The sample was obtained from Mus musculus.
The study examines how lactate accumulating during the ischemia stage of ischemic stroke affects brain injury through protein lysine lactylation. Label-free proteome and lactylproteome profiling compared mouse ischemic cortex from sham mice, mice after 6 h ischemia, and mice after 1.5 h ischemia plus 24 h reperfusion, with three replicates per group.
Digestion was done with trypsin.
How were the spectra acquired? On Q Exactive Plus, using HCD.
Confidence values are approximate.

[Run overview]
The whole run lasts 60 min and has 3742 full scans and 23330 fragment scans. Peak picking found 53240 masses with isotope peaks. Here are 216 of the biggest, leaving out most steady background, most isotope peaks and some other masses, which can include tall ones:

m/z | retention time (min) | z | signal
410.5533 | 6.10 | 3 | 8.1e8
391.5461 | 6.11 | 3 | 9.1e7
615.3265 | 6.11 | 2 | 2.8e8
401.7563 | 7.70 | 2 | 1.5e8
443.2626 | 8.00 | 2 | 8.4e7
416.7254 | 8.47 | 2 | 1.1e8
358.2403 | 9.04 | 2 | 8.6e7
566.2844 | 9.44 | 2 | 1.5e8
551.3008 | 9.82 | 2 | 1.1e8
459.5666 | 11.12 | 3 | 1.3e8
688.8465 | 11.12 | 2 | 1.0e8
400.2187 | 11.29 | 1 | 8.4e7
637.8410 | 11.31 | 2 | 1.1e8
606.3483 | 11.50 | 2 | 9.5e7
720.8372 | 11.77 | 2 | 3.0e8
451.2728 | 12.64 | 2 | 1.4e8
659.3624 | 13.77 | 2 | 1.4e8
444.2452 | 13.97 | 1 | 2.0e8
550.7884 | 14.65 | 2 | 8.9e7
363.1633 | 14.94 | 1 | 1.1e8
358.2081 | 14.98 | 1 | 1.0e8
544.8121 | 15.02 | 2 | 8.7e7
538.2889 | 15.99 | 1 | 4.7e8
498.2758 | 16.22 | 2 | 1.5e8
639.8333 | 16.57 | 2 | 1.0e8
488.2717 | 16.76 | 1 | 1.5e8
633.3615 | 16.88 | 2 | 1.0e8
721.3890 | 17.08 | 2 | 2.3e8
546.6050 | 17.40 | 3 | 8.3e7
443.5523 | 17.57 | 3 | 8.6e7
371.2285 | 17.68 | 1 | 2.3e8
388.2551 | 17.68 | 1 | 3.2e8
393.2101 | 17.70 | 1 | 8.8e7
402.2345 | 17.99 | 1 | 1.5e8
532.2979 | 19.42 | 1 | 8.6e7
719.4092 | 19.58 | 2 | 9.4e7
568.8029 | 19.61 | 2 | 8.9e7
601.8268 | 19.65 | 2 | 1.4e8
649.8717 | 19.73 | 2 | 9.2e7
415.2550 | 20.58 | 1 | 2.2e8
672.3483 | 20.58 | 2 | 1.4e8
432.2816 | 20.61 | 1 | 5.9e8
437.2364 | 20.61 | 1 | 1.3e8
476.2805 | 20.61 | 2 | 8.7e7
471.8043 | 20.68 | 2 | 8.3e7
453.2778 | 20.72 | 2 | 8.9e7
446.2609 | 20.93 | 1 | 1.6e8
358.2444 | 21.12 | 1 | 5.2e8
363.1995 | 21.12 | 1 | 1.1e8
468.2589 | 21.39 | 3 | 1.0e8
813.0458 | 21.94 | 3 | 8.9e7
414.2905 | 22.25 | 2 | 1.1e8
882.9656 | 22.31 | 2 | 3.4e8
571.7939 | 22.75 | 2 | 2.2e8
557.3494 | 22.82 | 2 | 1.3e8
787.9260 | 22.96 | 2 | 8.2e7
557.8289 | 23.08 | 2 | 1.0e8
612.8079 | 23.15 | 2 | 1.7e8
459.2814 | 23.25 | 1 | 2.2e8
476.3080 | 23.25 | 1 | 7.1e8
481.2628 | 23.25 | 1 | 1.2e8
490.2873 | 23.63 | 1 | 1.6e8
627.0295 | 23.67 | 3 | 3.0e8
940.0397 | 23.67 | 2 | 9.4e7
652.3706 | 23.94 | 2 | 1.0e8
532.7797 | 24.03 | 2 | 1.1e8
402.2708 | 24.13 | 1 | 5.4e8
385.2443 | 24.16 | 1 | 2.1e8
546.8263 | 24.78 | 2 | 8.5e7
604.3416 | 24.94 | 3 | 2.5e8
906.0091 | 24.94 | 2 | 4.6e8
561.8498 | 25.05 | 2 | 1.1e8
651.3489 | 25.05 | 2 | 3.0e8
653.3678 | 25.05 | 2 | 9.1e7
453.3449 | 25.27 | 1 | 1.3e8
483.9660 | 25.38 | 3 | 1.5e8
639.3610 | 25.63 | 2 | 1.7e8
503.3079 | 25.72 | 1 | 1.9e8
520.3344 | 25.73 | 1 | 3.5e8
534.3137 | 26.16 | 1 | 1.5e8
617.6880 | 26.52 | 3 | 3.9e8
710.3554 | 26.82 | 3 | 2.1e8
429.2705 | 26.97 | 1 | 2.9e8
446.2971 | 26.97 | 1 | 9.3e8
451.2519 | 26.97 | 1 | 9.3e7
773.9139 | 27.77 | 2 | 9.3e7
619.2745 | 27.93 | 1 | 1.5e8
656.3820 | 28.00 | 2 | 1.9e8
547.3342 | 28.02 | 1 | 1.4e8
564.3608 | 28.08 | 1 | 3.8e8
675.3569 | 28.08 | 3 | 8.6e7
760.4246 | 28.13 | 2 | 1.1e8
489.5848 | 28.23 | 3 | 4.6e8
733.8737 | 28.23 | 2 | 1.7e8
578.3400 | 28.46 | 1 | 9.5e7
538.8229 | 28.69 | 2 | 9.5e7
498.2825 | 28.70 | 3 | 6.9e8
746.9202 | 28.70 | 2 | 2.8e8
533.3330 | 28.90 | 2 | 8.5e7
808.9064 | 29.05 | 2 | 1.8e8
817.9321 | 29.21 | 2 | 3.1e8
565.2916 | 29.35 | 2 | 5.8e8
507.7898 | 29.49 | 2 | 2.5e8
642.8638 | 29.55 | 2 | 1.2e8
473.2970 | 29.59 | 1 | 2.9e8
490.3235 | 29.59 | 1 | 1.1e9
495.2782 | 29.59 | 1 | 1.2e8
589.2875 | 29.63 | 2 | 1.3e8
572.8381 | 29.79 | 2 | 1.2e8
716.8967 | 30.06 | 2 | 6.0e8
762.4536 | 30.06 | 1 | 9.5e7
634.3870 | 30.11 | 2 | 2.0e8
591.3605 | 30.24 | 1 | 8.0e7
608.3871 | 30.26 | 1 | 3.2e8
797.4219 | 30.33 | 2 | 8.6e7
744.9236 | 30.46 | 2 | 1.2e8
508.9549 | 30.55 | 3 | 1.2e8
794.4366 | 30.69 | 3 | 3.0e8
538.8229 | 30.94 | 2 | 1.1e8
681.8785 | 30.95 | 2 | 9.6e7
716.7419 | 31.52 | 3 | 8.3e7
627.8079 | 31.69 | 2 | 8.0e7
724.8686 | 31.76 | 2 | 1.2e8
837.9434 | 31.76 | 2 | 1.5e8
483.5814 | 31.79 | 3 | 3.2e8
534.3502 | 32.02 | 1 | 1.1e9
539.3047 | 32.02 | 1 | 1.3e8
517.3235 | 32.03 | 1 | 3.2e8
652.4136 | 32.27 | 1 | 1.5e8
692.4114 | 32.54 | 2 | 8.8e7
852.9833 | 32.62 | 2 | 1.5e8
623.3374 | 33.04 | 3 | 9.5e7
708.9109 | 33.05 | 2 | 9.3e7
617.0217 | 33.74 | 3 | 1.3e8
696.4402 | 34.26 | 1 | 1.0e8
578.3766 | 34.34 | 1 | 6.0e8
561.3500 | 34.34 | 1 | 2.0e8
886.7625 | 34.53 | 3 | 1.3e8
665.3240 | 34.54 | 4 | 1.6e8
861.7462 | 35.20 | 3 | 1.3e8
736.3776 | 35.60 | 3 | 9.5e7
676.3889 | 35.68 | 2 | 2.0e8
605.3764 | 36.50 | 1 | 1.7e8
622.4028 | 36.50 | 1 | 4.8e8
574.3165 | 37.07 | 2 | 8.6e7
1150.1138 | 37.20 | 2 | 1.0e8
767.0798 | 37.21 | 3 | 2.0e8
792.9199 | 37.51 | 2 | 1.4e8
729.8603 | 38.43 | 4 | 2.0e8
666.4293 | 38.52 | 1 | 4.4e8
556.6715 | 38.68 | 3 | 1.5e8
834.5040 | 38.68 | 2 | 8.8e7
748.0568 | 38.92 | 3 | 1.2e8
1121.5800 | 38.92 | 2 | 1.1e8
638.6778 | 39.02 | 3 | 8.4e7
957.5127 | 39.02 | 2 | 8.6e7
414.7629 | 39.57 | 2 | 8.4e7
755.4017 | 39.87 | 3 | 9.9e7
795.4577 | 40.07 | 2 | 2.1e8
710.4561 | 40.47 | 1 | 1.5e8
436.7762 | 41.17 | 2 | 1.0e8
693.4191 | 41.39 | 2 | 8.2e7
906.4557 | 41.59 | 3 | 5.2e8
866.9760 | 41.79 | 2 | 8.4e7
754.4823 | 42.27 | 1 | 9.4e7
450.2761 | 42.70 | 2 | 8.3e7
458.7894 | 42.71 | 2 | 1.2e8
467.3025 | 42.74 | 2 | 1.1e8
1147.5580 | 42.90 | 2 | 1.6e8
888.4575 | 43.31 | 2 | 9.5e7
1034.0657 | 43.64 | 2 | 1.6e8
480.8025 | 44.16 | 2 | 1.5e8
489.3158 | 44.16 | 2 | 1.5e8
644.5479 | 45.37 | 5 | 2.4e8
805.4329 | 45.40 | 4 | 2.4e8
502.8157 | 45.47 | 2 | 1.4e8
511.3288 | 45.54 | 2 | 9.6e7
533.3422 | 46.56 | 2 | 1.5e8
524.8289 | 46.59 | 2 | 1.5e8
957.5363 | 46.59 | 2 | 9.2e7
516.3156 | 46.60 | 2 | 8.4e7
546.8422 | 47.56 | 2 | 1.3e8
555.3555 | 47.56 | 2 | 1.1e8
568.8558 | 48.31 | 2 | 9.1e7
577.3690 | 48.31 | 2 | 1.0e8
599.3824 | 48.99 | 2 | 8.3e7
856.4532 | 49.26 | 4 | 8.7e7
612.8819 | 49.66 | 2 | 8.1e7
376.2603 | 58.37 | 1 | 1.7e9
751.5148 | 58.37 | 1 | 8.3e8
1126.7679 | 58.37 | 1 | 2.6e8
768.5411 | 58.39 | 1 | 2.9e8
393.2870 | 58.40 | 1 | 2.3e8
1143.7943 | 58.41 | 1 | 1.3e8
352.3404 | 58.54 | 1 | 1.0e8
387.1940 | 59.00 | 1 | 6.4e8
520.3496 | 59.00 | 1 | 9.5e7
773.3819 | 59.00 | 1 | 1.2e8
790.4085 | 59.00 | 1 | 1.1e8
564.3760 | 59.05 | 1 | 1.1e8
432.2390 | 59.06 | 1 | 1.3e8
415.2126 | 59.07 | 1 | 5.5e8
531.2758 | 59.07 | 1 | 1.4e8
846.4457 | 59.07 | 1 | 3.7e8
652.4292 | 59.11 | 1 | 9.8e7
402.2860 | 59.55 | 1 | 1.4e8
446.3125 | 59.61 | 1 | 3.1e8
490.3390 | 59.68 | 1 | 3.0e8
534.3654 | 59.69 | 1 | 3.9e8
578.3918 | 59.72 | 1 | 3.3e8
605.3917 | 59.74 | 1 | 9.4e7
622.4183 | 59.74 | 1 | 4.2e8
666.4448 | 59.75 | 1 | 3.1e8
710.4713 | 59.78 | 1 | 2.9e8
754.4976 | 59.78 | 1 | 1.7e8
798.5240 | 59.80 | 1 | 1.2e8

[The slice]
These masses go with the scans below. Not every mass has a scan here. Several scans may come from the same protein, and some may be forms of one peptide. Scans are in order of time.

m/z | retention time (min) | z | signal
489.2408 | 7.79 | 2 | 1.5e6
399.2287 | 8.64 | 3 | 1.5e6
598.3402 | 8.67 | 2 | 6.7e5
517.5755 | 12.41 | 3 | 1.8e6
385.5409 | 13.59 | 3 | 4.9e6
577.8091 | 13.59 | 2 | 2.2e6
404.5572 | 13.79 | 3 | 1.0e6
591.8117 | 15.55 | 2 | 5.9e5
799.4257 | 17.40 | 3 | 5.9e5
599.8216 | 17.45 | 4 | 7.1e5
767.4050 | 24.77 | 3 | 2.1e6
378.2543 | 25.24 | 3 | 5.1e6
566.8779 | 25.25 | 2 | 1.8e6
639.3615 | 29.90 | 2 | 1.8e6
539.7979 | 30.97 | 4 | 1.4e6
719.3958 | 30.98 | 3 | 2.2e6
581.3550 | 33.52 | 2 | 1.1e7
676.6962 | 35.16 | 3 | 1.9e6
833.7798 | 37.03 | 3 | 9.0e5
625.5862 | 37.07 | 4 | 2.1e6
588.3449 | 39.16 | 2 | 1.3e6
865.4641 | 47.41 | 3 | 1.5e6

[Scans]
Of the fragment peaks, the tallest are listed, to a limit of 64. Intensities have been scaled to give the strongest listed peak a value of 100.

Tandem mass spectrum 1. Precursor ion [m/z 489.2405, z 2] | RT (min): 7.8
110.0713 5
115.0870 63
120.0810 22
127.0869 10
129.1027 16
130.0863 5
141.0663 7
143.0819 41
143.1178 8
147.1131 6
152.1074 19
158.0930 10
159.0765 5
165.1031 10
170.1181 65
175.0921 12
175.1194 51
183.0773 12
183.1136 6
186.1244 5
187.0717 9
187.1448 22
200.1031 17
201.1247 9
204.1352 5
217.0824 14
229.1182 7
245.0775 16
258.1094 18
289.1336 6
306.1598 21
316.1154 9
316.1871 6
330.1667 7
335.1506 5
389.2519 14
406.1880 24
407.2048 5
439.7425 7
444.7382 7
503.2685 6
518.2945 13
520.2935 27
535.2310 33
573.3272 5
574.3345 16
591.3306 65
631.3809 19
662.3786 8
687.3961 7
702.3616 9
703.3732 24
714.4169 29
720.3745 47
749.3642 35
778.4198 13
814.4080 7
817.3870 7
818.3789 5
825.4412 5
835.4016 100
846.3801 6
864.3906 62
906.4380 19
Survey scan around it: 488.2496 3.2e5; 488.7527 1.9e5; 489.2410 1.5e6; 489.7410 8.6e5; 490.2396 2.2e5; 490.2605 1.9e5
Fragment annotation: y1+ 175.1194, y2+ 306.1598, y3+ 520.2935, y4+ 591.3306, y5+ 720.3745, y6+ 835.4016, y7+ 906.4380, b2+ 143.0819, b3+ 258.1094, y1-NH3+ 158.0930, y2-NH3+ 289.1336, y3-NH3+ 503.2685, y5-H2O+ 702.3616, y6-H2O+ 817.3870, y6-NH3+ 818.3789, a2+ 115.0870, AD-CO internal 159.0765, AD internal 187.0717, DE-CO internal 217.0824, DE internal 245.0775, ADE internal 316.1154
Proposed peptides:
* AADEAK(+86.04)MR: probable
Source protein: ATP-dependent RNA helicase DHX15 (Dhx15, O35286)

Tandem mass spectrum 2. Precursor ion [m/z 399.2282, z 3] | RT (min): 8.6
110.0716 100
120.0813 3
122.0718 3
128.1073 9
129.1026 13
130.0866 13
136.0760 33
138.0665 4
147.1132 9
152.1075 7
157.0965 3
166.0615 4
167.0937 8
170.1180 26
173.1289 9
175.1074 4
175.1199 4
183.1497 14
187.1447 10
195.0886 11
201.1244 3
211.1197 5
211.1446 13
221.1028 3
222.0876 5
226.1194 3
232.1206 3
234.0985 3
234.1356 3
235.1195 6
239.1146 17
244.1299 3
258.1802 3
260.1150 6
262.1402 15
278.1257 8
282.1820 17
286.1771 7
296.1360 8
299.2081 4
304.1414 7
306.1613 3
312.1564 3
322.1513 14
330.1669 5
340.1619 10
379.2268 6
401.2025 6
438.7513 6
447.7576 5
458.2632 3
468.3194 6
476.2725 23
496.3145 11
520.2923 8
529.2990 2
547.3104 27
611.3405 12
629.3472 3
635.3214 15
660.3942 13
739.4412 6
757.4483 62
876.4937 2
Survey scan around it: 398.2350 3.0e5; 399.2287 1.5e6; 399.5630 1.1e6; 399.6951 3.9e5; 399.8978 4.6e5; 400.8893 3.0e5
Fragment annotation: y1+ 147.1132, y2+ 262.1402, y3+ 476.2725, y4+ 547.3104, y5+ 660.3942, y6+ 757.4483, y6++ 379.2268, y7++ 447.7576, b2+ 201.1244, y1-H2O+ 129.1026, y1-NH3+ 130.0866, y2-H2O+ 244.1299, y3-H2O+ 458.2632, y4-H2O+ 529.2990, y6-H2O+ 739.4412, y7-H2O+ 876.4937, y7-H2O++ 438.7513, a2+ 173.1289, PL-CO internal 183.1497, TH-CO internal 211.1197, PL internal 211.1446, TH-H2O internal 221.1028, HP internal 235.1195, TH internal 239.1146, AK(+86.04)-CO internal 258.1802, PLA internal 282.1820, AK(+86.04) internal 286.1771, TTH-H2O internal 322.1513, K(+86.04)D internal 330.1669, TTH internal 340.1619, AK(+86.04)D internal 401.2025, PLAK(+86.04) internal 496.3145, PLAK(+86.04)D internal 611.3405, imm(H) 110.0716
Proposed peptides:
* VTTHPLAK(+86.04)DK: probable
Source protein: Parkinson disease protein 7 homolog (Park7, Q99LX0)

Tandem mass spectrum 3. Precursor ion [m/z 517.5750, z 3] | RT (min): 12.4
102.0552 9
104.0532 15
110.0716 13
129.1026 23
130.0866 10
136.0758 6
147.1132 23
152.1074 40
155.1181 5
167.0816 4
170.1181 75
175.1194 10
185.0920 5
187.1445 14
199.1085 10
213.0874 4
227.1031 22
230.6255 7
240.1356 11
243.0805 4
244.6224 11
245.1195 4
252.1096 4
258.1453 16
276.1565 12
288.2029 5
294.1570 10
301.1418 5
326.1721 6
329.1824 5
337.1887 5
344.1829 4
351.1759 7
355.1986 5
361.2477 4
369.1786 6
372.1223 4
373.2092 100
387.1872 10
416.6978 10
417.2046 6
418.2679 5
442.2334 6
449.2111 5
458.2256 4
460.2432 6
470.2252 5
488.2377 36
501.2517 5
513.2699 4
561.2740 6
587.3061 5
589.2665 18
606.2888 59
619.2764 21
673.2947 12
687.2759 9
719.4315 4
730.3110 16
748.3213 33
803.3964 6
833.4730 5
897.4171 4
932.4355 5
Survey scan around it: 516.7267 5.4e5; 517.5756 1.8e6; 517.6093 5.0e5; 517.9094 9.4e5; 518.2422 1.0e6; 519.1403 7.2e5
Fragment annotation: y1+ 147.1132, y2+ 276.1565, y3+ 373.2092, y4+ 488.2377, y4++ 244.6224, y5+ 619.2764, y6+ 748.3213, b2+ 258.1453, b3+ 387.1872, b5+ 589.2665, b6+ 803.3964, b7+ 932.4355, y1-H2O+ 129.1026, y1-NH3+ 130.0866, y3-H2O+ 355.1986, y4-H2O+ 470.2252, y6-H2O+ 730.3110, b2-H2O+ 240.1356, b3-H2O+ 369.1786, b3-H2O++ 185.0920, a5+ 561.2740, PE-CO internal 199.1085, DP internal 213.0874, PE internal 227.1031, K(+86.04)E-H2O internal 326.1721, K(+86.04)E internal 344.1829, imm(E) 102.0552, imm(M) 104.0532
Proposed peptides:
* KEEMAK(+86.04)EMDPEK: probable
Source protein: Auxilin (Dnajc6, Q80TZ3)

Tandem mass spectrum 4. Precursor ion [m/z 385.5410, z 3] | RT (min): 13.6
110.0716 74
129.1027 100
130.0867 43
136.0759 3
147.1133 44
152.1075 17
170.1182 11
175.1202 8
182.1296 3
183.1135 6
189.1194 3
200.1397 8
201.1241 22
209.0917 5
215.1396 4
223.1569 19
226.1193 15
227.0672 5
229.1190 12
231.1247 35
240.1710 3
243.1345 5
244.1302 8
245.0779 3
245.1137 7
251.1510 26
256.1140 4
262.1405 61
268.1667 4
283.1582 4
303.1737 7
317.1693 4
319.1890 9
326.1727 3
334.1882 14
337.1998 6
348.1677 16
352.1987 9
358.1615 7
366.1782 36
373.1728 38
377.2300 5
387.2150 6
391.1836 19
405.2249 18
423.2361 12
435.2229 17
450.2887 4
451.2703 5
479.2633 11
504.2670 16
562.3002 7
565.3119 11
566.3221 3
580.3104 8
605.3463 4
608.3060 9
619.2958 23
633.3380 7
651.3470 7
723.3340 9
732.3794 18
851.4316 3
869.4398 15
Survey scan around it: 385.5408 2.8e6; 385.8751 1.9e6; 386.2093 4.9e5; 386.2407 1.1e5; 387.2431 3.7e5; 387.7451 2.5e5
Fragment annotation: y1+ 147.1133, y2+ 262.1405, y3+ 391.1836, y4+ 504.2670, y5+ 619.2958, y6+ 732.3794, y7+ 869.4398, y7++ 435.2229, b3+ 423.2361, b5+ 651.3470, y1-H2O+ 129.1027, y1-NH3+ 130.0867, y2-H2O+ 244.1302, y2-NH3+ 245.1137, y3-H2O+ 373.1728, y7-H2O+ 851.4316, b2-H2O+ 268.1667, b3-H2O+ 405.2249, b5-H2O+ 633.3380, b5-H2O++ 317.1693, LD-CO internal 201.1241, IE-CO internal 215.1396, HL-CO internal 223.1569, ED-H2O internal 227.0672, LD internal 229.1190, IE internal 243.1345, ED internal 245.0779, HL internal 251.1510, K(+86.04)H internal 352.1987, DIE internal 358.1615, HLD internal 366.1782, HLDI internal 479.2633, K(+86.04)HLD internal 580.3104, imm(H) 110.0716
Proposed peptides:
* AK(+86.04)HLDIEDK: probable
Source protein: Coiled-coil-helix-coiled-coil-helix domain containing 3 (Chchd3, D3Z0L4)

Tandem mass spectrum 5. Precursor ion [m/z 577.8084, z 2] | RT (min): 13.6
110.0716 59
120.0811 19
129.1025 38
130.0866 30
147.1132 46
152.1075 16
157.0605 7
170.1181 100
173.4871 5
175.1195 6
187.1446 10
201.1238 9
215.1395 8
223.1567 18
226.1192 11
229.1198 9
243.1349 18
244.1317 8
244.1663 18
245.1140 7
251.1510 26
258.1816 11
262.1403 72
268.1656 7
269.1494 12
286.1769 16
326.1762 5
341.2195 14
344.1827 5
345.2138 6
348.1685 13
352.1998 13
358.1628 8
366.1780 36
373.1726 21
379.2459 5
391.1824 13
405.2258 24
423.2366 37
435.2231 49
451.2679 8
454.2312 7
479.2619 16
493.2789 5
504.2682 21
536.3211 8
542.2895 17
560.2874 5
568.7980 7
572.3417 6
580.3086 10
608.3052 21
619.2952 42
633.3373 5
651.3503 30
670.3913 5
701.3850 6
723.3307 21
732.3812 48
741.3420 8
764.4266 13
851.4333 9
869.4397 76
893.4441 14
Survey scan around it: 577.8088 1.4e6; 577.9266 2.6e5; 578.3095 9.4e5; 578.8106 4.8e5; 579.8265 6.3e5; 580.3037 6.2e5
The same neutral mass as scan 4, at another charge and at about the same time. Shared peaks include scan 4's y1+, y2+, y3+, y4+, y5+, y6+, y7+ and y7++.
Fragment annotation: y1+ 147.1132, y2+ 262.1403, y3+ 391.1824, y4+ 504.2682, y5+ 619.2952, y6+ 732.3812, y7+ 869.4397, y7++ 435.2231, y8++ 542.2895, b2+ 286.1769, b3+ 423.2366, b4+ 536.3211, b5+ 651.3503, b5++ 326.1762, b6+ 764.4266, y1-H2O+ 129.1025, y1-NH3+ 130.0866, y2-H2O+ 244.1317, y2-NH3+ 245.1140, y3-H2O+ 373.1726, y7-H2O+ 851.4333, b2-H2O+ 268.1656, b2-NH3+ 269.1494, b3-H2O+ 405.2258, b5-H2O+ 633.3373, a2+ 258.1816, parent-H2O++ 568.7980, LD-CO internal 201.1238, IE-CO internal 215.1395, HL-CO internal 223.1567, LD internal 229.1198, IE internal 243.1349, HL internal 251.1510, K(+86.04)H internal 352.1998, DIE internal 358.1628, HLD internal 366.1780, HLDI internal 479.2619, K(+86.04)HLD internal 580.3086, imm(H) 110.0716
Proposed peptides:
* AK(+86.04)HLDIEDK: probable
Source protein: Coiled-coil-helix-coiled-coil-helix domain containing 3 (Chchd3, D3Z0L4)

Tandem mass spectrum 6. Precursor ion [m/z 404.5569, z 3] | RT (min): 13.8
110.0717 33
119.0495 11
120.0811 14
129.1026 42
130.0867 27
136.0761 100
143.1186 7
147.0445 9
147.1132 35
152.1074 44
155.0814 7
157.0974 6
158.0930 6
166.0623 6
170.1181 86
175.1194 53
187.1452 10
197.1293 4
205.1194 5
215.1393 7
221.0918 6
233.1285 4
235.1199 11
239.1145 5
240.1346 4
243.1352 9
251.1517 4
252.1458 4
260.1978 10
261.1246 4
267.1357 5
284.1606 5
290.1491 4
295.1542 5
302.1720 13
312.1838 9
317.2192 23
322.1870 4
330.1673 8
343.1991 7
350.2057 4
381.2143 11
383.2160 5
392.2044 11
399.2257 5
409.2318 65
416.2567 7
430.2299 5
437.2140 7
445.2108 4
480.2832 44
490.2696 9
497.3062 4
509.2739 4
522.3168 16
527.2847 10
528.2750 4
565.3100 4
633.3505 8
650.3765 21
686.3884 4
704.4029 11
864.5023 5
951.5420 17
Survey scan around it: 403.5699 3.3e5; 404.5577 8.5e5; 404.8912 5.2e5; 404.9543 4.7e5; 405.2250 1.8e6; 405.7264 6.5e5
Fragment annotation: y1+ 175.1194, y3+ 409.2318, y3++ 205.1194, y4+ 522.3168, y5+ 650.3765, y6+ 864.5023, y7+ 951.5420, y8+++ 350.2057, b2+ 261.1246, y1-NH3+ 158.0930, y2-NH3+ 295.1542, y3-NH3+ 392.2044, y5-NH3+ 633.3505, a2+ 233.1285, PSK(+86.04)-H2O internal 381.2143, PSK(+86.04) internal 399.2257, SK(+86.04)Q internal 430.2299, PSK(+86.04)Q internal 527.2847, imm(H) 110.0717, imm(Y) 136.0761
Proposed peptides:
* YPSK(+86.04)QLPHR: probable
Source protein: Protocadherin 1 (Pcdh1, F7BJK1)

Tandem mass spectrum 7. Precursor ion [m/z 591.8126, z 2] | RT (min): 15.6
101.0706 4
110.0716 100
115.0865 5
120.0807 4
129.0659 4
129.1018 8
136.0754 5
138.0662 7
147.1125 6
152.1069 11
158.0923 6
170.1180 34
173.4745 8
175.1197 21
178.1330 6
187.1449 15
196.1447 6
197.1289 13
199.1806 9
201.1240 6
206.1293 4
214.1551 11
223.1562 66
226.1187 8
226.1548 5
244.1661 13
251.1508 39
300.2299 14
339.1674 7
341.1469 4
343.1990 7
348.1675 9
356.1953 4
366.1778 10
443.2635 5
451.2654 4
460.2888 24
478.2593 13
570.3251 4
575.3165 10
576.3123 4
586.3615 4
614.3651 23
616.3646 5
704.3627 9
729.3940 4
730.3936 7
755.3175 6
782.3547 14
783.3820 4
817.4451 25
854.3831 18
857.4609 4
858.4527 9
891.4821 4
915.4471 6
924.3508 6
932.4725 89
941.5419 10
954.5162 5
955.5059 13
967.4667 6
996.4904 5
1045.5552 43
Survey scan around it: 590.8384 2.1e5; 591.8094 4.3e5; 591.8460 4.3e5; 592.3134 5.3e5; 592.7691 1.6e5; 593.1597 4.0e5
Fragment annotation: y1+ 175.1197, y3+ 460.2888, y4+ 575.3165, y5+ 704.3627, y6+ 817.4451, y7+ 932.4725, y8+ 1045.5552, b2+ 251.1508, b3+ 366.1778, y1-NH3+ 158.0923, y3-NH3+ 443.2635, y7-NH3+ 915.4471, b3-H2O+ 348.1675, a2+ 223.1562, imm(H) 110.0716
Proposed peptides:
* HLDIEDK(+86.04)AR: probable
Source protein: Coiled-coil-helix-coiled-coil-helix domain containing 3 (Chchd3, D3Z0L4)

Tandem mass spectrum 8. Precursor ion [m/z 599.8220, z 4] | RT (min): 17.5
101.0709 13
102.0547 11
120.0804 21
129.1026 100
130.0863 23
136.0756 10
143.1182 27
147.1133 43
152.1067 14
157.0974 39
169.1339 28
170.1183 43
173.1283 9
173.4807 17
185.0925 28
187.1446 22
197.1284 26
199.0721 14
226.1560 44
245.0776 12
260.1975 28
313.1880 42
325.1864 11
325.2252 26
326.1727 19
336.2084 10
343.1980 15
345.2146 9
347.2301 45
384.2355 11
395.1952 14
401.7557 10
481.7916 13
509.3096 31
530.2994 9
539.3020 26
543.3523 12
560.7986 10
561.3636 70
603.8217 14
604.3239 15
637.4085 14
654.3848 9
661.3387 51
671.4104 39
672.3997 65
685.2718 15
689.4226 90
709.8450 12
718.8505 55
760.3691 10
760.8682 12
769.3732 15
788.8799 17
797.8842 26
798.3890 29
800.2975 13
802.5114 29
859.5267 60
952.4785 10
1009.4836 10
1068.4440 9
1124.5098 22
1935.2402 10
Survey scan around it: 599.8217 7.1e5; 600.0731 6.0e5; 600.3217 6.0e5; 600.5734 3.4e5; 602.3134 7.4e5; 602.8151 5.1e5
Fragment annotation: y1+ 147.1133, y2+ 260.1975, y3+ 347.2301, y4+ 561.3636, y5+ 689.4226, y5++ 345.2146, y6+ 802.5114, y6++ 401.7557, y7+ 859.5267, b2+ 185.0925, b3+ 313.1880, b3++ 157.0974, b5+ 509.3096, b6+ 637.4085, b9++ 481.7916, b10++ 539.3020, b11++ 603.8217, b12++ 661.3387, b13++ 718.8505, b14++ 769.3732, b15++ 797.8842, y1-H2O+ 129.1026, y1-NH3+ 130.0863, y4-H2O+ 543.3523, y5-H2O+ 671.4104, y5-NH3+ 672.3997, y5-H2O++ 336.2084, b10-H2O++ 530.2994, b13-H2O++ 709.8450, b14-H2O++ 760.3691, b14-NH3++ 760.8682, b15-H2O++ 788.8799, PV-CO internal 169.1339, PV internal 197.1284, PK internal 226.1560, ED internal 245.0776, KPV internal 325.2252, PVE internal 326.1727, QK(+86.04) internal 343.1980, PVEDED internal 685.2718, imm(Q) 101.0709, imm(E) 102.0547, b11++ isotope 604.3239, b15++ isotope 798.3890
Proposed peptides:
* SPKPVKPVEDEDDTGLQK(+86.04)SLK: probable
Source protein: Protocadherin 1 (Pcdh1, F7BJK1)

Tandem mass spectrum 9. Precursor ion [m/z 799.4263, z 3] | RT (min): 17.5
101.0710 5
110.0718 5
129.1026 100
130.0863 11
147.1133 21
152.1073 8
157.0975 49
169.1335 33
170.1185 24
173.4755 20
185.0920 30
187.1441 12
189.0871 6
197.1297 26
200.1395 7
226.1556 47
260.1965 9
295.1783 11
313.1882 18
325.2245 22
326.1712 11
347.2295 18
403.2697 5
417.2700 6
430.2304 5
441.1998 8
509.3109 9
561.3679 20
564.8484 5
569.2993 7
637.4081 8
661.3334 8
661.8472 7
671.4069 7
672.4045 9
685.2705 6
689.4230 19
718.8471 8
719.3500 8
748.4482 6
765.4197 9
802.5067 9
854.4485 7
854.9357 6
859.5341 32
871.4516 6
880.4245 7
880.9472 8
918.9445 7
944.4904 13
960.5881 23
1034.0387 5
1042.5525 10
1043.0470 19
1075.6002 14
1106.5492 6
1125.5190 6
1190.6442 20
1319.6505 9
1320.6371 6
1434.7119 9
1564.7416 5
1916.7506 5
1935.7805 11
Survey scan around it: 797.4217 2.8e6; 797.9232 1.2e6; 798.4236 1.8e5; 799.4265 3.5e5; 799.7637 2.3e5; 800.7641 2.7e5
The same neutral mass as scan 8, at another charge and at about the same time. The peaks in common include scan 8's b13++, y1+, y2+, y3+, y4+, y5+, y6+ and y7+.
Fragment annotation: y1+ 147.1133, y2+ 260.1965, y3+ 347.2295, y4+ 561.3679, y5+ 689.4230, y6+ 802.5067, y7+ 859.5341, y8+ 960.5881, y9+ 1075.6002, y10+ 1190.6442, y11+ 1319.6505, y12+ 1434.7119, y15++ 880.4245, y16++ 944.4904, y18++ 1042.5525, b2+ 185.0920, b3+ 313.1882, b3++ 157.0975, b5+ 509.3109, b6+ 637.4081, b8++ 417.2700, b12++ 661.3334, b13++ 718.8471, y1-H2O+ 129.1026, y1-NH3+ 130.0863, y5-H2O+ 671.4069, y5-NH3+ 672.4045, y18-NH3++ 1034.0387, b3-H2O+ 295.1783, PV-CO internal 169.1335, PV internal 197.1297, PK internal 226.1556, KPV internal 325.2245, PVE internal 326.1712, QK(+86.04)S internal 430.2304, PVED internal 441.1998, PVEDED internal 685.2705, imm(Q) 101.0710, b13++ isotope 719.3500, y18++ isotope 1043.0470
Proposed peptides:
* SPKPVKPVEDEDDTGLQK(+86.04)SLK: probable
Source protein: Protocadherin 1 (Pcdh1, F7BJK1)

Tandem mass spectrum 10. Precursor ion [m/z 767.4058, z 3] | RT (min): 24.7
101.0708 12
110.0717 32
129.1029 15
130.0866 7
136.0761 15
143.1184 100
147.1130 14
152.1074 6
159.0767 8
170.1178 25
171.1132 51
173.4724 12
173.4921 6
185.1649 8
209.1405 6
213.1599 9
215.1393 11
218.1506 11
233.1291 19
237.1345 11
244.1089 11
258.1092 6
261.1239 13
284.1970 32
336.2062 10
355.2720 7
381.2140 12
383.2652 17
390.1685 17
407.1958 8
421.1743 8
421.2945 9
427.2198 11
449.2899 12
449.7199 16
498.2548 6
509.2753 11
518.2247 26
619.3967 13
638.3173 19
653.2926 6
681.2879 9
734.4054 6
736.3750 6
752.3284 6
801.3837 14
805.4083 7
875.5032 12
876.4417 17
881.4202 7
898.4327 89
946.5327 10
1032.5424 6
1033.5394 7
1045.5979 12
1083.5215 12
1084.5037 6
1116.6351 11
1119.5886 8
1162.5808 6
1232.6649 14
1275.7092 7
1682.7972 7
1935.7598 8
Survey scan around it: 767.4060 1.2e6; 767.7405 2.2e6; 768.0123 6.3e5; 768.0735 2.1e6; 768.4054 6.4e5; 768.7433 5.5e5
Fragment annotation: y1+ 147.1130, y2+ 218.1506, y3+ 381.2140, y4+ 509.2753, y5+ 638.3173, y6+ 801.3837, y7+ 898.4327, y7++ 449.7199, y9+ 1083.5215, b2+ 171.1132, b3+ 284.1970, b4+ 383.2652, b6+ 619.3967, b9+ 1045.5979, b10+ 1116.6351, y1-H2O+ 129.1029, y1-NH3+ 130.0866, a2+ 143.1184, a4+ 355.2720, TG internal 159.0767, VL-CO internal 185.1649, VH-CO internal 209.1405, VL internal 213.1599, PY-CO internal 233.1291, VH internal 237.1345, EQ internal 258.1092, PY internal 261.1239, VVH internal 336.2062, PYE internal 390.1685, YEQ internal 421.1743, PDK(+86.04) internal 427.2198, LVVH internal 449.2899, PDK(+86.04)A internal 498.2548, QPYE internal 518.2247, PYEQY internal 681.2879, PYEQYA internal 752.3284, imm(Q) 101.0708, imm(H) 110.0717, imm(Y) 136.0761
Proposed peptides:
* AVLVVHPDK(+86.04)ATGQPYEQYAK: probable
Source protein: Auxilin (Dnajc6, Q80TZ3) (or a close relative)

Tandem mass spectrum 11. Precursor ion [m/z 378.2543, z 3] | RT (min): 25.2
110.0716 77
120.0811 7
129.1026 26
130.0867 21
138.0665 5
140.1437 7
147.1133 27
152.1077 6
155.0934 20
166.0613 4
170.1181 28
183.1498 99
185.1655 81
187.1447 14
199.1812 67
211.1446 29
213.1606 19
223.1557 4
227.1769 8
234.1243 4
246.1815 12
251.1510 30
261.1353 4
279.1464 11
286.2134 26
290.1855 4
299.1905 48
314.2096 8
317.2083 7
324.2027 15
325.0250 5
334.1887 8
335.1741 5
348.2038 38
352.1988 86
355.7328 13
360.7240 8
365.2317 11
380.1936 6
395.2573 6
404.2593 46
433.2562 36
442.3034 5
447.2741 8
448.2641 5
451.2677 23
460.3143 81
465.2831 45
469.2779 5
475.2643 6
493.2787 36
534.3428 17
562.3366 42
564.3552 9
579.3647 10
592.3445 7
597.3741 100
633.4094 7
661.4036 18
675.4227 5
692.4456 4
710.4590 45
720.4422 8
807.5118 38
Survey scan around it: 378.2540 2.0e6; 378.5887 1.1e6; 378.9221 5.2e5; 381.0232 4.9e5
Fragment annotation: y1+ 147.1133, y2+ 246.1815, y3+ 460.3143, y4+ 597.3741, y4++ 299.1905, y5+ 710.4590, y5++ 355.7328, y6+ 807.5118, y6++ 404.2593, b2+ 213.1606, y1-H2O+ 129.1026, y1-NH3+ 130.0867, y3-H2O+ 442.3034, y4-H2O+ 579.3647, a2+ 185.1655, LP-CO internal 183.1498, LL-CO internal 199.1812, LP internal 211.1446, LH-CO internal 223.1557, LL internal 227.1769, LH internal 251.1510, K(+86.04)V-CO internal 286.2134, K(+86.04)V internal 314.2096, HK(+86.04)-CO internal 324.2027, PLH internal 348.2038, HK(+86.04) internal 352.1988, HK(+86.04)V internal 451.2677, LHK(+86.04) internal 465.2831, PLHK(+86.04) internal 562.3366, LHK(+86.04)V internal 564.3552, PLHK(+86.04)V internal 661.4036, imm(H) 110.0716
Proposed peptides:
* VLLPLHK(+86.04)VK: probable
Source protein: Serine/threonine-protein phosphatase 2A 56 kDa regulatory subunit (Ppp2r5d, Q7TNL5)

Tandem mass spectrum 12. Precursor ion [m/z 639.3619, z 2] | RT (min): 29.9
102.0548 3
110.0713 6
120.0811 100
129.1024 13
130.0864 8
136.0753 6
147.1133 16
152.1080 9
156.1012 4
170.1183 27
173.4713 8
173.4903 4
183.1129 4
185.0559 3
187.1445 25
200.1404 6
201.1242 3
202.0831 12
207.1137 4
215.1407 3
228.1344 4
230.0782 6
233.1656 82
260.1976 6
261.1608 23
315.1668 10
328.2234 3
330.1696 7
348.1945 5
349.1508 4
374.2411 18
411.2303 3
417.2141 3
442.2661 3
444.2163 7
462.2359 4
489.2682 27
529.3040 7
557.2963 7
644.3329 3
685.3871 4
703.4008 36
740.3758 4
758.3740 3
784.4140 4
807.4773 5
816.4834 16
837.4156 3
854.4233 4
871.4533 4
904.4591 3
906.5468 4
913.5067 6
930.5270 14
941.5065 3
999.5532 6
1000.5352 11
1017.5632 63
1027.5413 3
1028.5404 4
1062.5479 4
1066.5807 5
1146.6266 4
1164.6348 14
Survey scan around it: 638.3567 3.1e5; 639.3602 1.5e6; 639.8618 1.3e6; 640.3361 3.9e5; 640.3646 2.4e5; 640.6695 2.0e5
Fragment annotation: y1+ 147.1133, y2+ 260.1976, y3+ 374.2411, y4+ 489.2682, y5+ 703.4008, y6+ 816.4834, y7+ 930.5270, y8+ 1017.5632, y9+ 1164.6348, b2+ 261.1608, b3+ 348.1945, b4+ 462.2359, y1-H2O+ 129.1024, y1-NH3+ 130.0864, y5-H2O+ 685.3871, y7-NH3+ 913.5067, y8-H2O+ 999.5532, y8-NH3+ 1000.5352, y9-H2O+ 1146.6266, a2+ 233.1656, NL-CO internal 200.1404, SN internal 202.0831, NL internal 228.1344, DN internal 230.0782, SNL internal 315.1668, LK(+86.04) internal 328.2234, K(+86.04)D internal 330.1696, FSN internal 349.1508, NLK(+86.04) internal 442.2661, SNLK(+86.04) internal 529.3040, NLK(+86.04)D internal 557.2963, imm(F) 120.0811
Proposed peptides:
* LFSNLK(+86.04)DNLK: probable
Source protein: Auxilin (Dnajc6, Q80TZ3)

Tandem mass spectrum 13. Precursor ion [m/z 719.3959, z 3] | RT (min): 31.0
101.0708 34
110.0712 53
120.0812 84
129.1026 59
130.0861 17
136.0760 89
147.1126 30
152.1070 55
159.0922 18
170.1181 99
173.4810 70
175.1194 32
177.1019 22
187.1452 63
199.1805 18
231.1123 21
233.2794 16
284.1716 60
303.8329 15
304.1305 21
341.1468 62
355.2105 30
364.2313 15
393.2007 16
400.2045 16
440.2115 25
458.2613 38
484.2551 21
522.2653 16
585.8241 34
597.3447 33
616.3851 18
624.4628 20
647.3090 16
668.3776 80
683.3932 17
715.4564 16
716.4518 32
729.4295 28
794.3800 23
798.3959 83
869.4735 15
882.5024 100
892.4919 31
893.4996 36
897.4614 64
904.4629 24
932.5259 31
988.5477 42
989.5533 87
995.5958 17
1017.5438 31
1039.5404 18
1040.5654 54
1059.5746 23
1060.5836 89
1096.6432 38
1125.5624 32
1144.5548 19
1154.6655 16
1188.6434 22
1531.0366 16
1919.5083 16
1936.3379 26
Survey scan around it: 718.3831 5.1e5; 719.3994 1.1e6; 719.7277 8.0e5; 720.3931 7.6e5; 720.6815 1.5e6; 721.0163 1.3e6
Fragment annotation: y1+ 147.1126, y2+ 284.1716, y3+ 355.2105, y4+ 484.2551, y5+ 597.3447, y6+ 668.3776, y7+ 882.5024, y8+ 995.5958, y9+ 1096.6432, b4+ 458.2613, b7+ 798.3959, b8+ 897.4614, y1-H2O+ 129.1026, y1-NH3+ 130.0861, b9-NH3++ 522.2653, b10-NH3+ 1144.5548, b15-H2O++ 892.4919, a8+ 869.4735, PQD internal 341.1468, imm(Q) 101.0708, imm(H) 110.0712, imm(Y) 136.0760
Proposed peptides:
* KSELPQDVYTIK(+86.04)ALEAHK: probable
Source protein: Serine/threonine-protein phosphatase 2A 56 kDa regulatory subunit (Ppp2r5d, Q7TNL5)

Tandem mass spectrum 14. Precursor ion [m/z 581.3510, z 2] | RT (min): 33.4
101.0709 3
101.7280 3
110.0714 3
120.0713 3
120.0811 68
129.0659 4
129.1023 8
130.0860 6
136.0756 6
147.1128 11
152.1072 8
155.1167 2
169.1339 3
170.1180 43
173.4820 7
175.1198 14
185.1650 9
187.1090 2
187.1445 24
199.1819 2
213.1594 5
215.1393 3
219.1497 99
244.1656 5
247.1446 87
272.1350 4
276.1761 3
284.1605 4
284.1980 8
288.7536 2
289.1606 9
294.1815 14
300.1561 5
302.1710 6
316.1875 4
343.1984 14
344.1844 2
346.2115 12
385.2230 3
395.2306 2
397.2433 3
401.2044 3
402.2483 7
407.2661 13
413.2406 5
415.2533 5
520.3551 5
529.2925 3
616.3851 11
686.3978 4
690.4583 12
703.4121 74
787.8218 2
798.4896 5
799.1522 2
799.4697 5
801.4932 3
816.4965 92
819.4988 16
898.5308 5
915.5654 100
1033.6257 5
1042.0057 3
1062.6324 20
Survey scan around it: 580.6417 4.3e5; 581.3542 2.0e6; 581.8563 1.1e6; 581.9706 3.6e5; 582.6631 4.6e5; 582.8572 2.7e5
Fragment annotation: y1+ 175.1198, y2+ 289.1606, y3+ 402.2483, y4+ 616.3851, y5+ 703.4121, y6+ 816.4965, y7+ 915.5654, y8+ 1062.6324, b2+ 247.1446, b3+ 346.2115, y2-NH3+ 272.1350, y3-NH3+ 385.2230, y6-H2O+ 798.4896, y6-NH3+ 799.4697, y7-NH3+ 898.5308, a2+ 219.1497, VL-CO internal 185.1650, VL internal 213.1594, SK(+86.04)-H2O internal 284.1605, SK(+86.04) internal 302.1710, LSK(+86.04)-H2O internal 397.2433, LSK(+86.04) internal 415.2533, imm(F) 120.0811
Proposed peptides:
* VFVLSK(+86.04)LNR: probable
Source protein: MAP kinase-activating death domain protein (Madd, Q80U28)

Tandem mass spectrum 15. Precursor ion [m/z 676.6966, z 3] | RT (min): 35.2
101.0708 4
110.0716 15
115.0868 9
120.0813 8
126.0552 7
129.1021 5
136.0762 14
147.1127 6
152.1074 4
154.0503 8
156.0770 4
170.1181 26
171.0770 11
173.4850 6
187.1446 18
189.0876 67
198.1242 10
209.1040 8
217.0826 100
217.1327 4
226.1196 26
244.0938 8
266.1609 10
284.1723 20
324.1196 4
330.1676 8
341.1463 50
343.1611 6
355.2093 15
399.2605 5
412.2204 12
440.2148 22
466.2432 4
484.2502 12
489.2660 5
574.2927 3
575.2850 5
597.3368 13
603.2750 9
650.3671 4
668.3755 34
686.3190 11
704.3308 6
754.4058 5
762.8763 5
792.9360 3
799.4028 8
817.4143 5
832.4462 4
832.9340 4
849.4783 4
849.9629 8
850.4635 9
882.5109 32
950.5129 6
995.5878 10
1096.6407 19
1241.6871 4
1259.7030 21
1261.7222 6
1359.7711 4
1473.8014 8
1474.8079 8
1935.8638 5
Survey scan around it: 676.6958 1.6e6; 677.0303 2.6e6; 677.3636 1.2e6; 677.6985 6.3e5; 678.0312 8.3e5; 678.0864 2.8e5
Relative to scan 13, this peptide measures about 128.10 Da lighter. Recurring here: scan 13's y2+, y3+, y4+, y5+, y6+, y7+, y8+ and y9+. Shifted by that mass: that scan's b4+ to 330.1676 (b3+ here).
Fragment annotation: y1+ 147.1127, y2+ 284.1723, y3+ 355.2093, y4+ 484.2502, y5+ 597.3368, y6+ 668.3755, y7+ 882.5109, y8+ 995.5878, y9+ 1096.6407, y10+ 1259.7030, y12+ 1473.8014, y14++ 849.9629, b2+ 217.0826, b3+ 330.1676, y1-H2O+ 129.1021, y2-H2O+ 266.1609, y4-H2O+ 466.2432, y6-H2O+ 650.3671, y10-H2O+ 1241.6871, a2+ 189.0876, PQ-CO internal 198.1242, AH internal 209.1040, PQ internal 226.1196, QD internal 244.0938, PQD internal 341.1463, QDV internal 343.1611, IK(+86.04)A internal 399.2605, PQDV internal 440.2148, PQDVY internal 603.2750, PQDVYT internal 704.3308, imm(Q) 101.0708, imm(H) 110.0716, imm(Y) 136.0762, y14++ isotope 850.4635, y12+ isotope 1474.8079
Proposed peptides:
* SELPQDVYTIK(+86.04)ALEAHK: probable
Source protein: Serine/threonine-protein phosphatase 2A 56 kDa regulatory subunit (Ppp2r5d, Q7TNL5)

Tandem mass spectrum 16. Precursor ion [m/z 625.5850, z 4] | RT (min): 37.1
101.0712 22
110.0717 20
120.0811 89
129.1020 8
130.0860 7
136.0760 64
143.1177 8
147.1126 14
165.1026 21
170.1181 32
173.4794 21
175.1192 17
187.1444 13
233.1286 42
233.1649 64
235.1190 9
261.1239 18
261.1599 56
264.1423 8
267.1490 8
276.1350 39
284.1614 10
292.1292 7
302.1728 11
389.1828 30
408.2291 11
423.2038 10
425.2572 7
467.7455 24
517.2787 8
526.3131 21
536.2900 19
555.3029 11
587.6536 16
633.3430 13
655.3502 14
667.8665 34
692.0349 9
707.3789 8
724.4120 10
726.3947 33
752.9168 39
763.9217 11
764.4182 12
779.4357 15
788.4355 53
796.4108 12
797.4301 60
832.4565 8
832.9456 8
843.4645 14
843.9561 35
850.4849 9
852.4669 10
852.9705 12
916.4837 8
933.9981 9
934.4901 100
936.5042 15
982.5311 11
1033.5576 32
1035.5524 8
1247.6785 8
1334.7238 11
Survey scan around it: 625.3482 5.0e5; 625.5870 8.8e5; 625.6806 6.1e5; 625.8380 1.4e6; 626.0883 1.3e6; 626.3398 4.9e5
Fragment annotation: y1+ 175.1192, y4+ 526.3131, y5+ 655.3502, y6+ 726.3947, y7+ 797.4301, y8+ 934.4901, y8++ 467.7455, y9+ 1033.5576, y9++ 517.2787, y10+ 1247.6785, y11+ 1334.7238, y11++ 667.8665, y12++ 724.4120, y13++ 752.9168, y14++ 788.4355, y15++ 852.4669, y16++ 933.9981, y17++ 982.5311, b2+ 261.1599, b3+ 408.2291, b4+ 536.2900, b5+ 633.3430, b6+ 796.4108, y8-H2O+ 916.4837, y14-H2O++ 779.4357, y15-H2O++ 843.4645, y15-NH3++ 843.9561, a2+ 233.1649, PY-CO internal 233.1286, PY internal 261.1239, FQ internal 276.1350, SK(+86.04)-H2O internal 284.1614, YQ internal 292.1292, SK(+86.04) internal 302.1728, QPY internal 389.1828, FFQ internal 423.2038, imm(Q) 101.0712, imm(H) 110.0717, imm(F) 120.0811, imm(Y) 136.0760, y15++ isotope 852.9705
Proposed peptides:
* LFFQPYQAGLSK(+86.04)VHAAEHTLR: probable
Source protein: Ubiquitin-like modifier-activating enzyme 5 (Uba5, Q8VE47)

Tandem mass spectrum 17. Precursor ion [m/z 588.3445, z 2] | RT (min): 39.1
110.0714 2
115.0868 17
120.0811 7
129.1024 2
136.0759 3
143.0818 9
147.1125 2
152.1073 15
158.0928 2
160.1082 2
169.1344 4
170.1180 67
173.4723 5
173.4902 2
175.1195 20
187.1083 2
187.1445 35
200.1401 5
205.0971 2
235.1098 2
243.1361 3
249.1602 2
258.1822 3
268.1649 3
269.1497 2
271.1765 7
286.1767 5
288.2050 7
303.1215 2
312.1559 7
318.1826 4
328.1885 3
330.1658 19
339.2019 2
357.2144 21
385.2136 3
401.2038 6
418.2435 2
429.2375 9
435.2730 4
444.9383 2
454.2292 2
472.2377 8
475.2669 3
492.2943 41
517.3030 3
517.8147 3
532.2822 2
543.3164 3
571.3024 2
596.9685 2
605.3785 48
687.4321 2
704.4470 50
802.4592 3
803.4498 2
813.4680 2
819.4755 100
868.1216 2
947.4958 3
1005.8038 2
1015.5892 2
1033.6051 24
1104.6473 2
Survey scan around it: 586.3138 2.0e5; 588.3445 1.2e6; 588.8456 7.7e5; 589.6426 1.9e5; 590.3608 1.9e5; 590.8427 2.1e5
Fragment annotation: y1+ 175.1195, y2+ 288.2050, y3+ 435.2730, y4+ 492.2943, y5+ 605.3785, y6+ 704.4470, y7+ 819.4755, y8+ 1033.6051, y8++ 517.3030, y9+ 1104.6473, b2+ 143.0818, b3+ 357.2144, b4+ 472.2377, y1-NH3+ 158.0928, y2-NH3+ 271.1765, y3-NH3+ 418.2435, y4-NH3+ 475.2669, y8-H2O+ 1015.5892, b3-H2O+ 339.2019, b4-H2O+ 454.2292, a2+ 115.0868, GF internal 205.0971, AK(+86.04)-CO internal 258.1822, AK(+86.04) internal 286.1767, LGF internal 318.1826, DVL internal 328.1885, K(+86.04)D internal 330.1658, AK(+86.04)D internal 401.2038, K(+86.04)DV internal 429.2375, imm(F) 120.0811
Proposed peptides:
* AAK(+86.04)DVLGFLR: probable
Source protein: Voltage-gated potassium channel KCNC1 (Kcnc1, P15388) (or a close relative)

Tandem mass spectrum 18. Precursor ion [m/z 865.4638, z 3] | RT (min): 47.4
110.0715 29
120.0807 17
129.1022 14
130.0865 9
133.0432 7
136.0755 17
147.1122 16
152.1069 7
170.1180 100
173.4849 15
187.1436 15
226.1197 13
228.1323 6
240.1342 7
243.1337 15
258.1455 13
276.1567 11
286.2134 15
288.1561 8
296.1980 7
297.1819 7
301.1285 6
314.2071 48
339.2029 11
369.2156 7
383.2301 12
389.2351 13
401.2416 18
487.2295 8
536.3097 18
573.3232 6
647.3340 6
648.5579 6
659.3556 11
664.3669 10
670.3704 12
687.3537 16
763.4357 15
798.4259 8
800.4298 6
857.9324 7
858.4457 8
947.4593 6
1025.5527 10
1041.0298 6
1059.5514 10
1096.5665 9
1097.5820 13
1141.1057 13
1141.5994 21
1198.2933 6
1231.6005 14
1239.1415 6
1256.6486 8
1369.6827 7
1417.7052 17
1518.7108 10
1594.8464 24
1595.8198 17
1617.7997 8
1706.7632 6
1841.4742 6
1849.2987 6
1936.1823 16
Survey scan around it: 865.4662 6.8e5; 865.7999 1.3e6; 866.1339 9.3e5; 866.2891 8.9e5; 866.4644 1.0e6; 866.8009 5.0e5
Fragment annotation: y1+ 147.1122, y2+ 276.1567, y3+ 389.2351, y4+ 536.3097, y5+ 664.3669, y6+ 763.4357, y10+ 1256.6486, y13+ 1594.8464, y17++ 1041.0298, y19++ 1141.1057, b2+ 314.2071, b3+ 401.2416, b9+ 1097.5820, y1-H2O+ 129.1022, y1-NH3+ 130.0865, y2-H2O+ 258.1455, y5-NH3+ 647.3340, y20-H2O++ 1239.1415, b2-H2O+ 296.1980, b2-NH3+ 297.1819, b3-H2O+ 383.2301, b14-H2O++ 857.9324, a2+ 286.2134, PQ internal 226.1197, VQ internal 228.1323, LE internal 243.1337, SLS internal 288.1561, YH internal 301.1285, PQL internal 339.2029, SVYH internal 487.2295, imm(H) 110.0715, imm(F) 120.0807, imm(C(cam)) 133.0432, imm(Y) 136.0755, y19++ isotope 1141.5994
Proposed peptides:
* VK(+86.04)SLSVYHPQLAYC(+57.02)VVQFLEK: probable
Source protein: Serine/threonine-protein phosphatase 2A 56 kDa regulatory subunit (Ppp2r5d, Q7TNL5)

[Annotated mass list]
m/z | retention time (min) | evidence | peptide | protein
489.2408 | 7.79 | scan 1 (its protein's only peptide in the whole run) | AADEAK(+86.04)MR | Dhx15 (rests on one peptide)
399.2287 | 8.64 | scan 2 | VTTHPLAK(+86.04)DK | Park7
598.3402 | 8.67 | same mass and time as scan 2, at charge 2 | VTTHPLAK(+86.04)DK | Park7
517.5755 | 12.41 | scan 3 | KEEMAK(+86.04)EMDPEK | Dnajc6
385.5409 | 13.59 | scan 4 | AK(+86.04)HLDIEDK | Chchd3
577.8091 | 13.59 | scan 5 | AK(+86.04)HLDIEDK | Chchd3
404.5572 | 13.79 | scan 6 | YPSK(+86.04)QLPHR | Pcdh1
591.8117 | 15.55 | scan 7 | HLDIEDK(+86.04)AR | Chchd3
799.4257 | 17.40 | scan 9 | SPKPVKPVEDEDDTGLQK(+86.04)SLK | Pcdh1
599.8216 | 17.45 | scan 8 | SPKPVKPVEDEDDTGLQK(+86.04)SLK | Pcdh1
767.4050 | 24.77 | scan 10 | AVLVVHPDK(+86.04)ATGQPYEQYAK | Dnajc6 (or a close relative)
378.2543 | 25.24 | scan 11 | VLLPLHK(+86.04)VK | Ppp2r5d
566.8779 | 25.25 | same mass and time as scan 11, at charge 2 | VLLPLHK(+86.04)VK | Ppp2r5d
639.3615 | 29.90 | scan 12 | LFSNLK(+86.04)DNLK | Dnajc6
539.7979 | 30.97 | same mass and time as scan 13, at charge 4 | KSELPQDVYTIK(+86.04)ALEAHK | Ppp2r5d
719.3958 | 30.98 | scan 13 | KSELPQDVYTIK(+86.04)ALEAHK | Ppp2r5d
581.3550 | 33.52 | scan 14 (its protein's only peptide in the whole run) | VFVLSK(+86.04)LNR | Madd (rests on one peptide)
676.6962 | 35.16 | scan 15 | SELPQDVYTIK(+86.04)ALEAHK | Ppp2r5d
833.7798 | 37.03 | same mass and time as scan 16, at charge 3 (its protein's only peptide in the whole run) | LFFQPYQAGLSK(+86.04)VHAAEHTLR | Uba5 (rests on one peptide)
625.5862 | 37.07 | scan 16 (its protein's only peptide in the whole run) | LFFQPYQAGLSK(+86.04)VHAAEHTLR | Uba5 (rests on one peptide)
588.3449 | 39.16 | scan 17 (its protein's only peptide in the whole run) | AAK(+86.04)DVLGFLR | Kcnc1 (or a close relative) (rests on one peptide)
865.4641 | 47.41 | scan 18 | VK(+86.04)SLSVYHPQLAYC(+57.02)VVQFLEK | Ppp2r5d

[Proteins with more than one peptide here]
- Scans 3, 10 and 12: 3 peptides of Auxilin (Dnajc6, Q80TZ3). These scans cover residues 58-67, 833-844 and 897-916 of its 938 residues. 1 of the peptides could also come from a close relative.
- Scans 4, 5 and 7: 2 peptides of Coiled-coil-helix-coiled-coil-helix domain containing 3 (Chchd3, D3Z0L4). These scans cover residues 120-130 of its 192 residues.
- Scans 6, 8 and 9: 2 peptides of Protocadherin 1 (Pcdh1, F7BJK1). These scans cover residues 757-777 and 868-876 of its 1077 residues.
- Scans 11, 13, 15 and 18: 4 peptides of Serine/threonine-protein phosphatase 2A 56 kDa regulatory subunit (Ppp2r5d, Q7TNL5). These scans cover residues 319-346 and 565-582 of its 595 residues.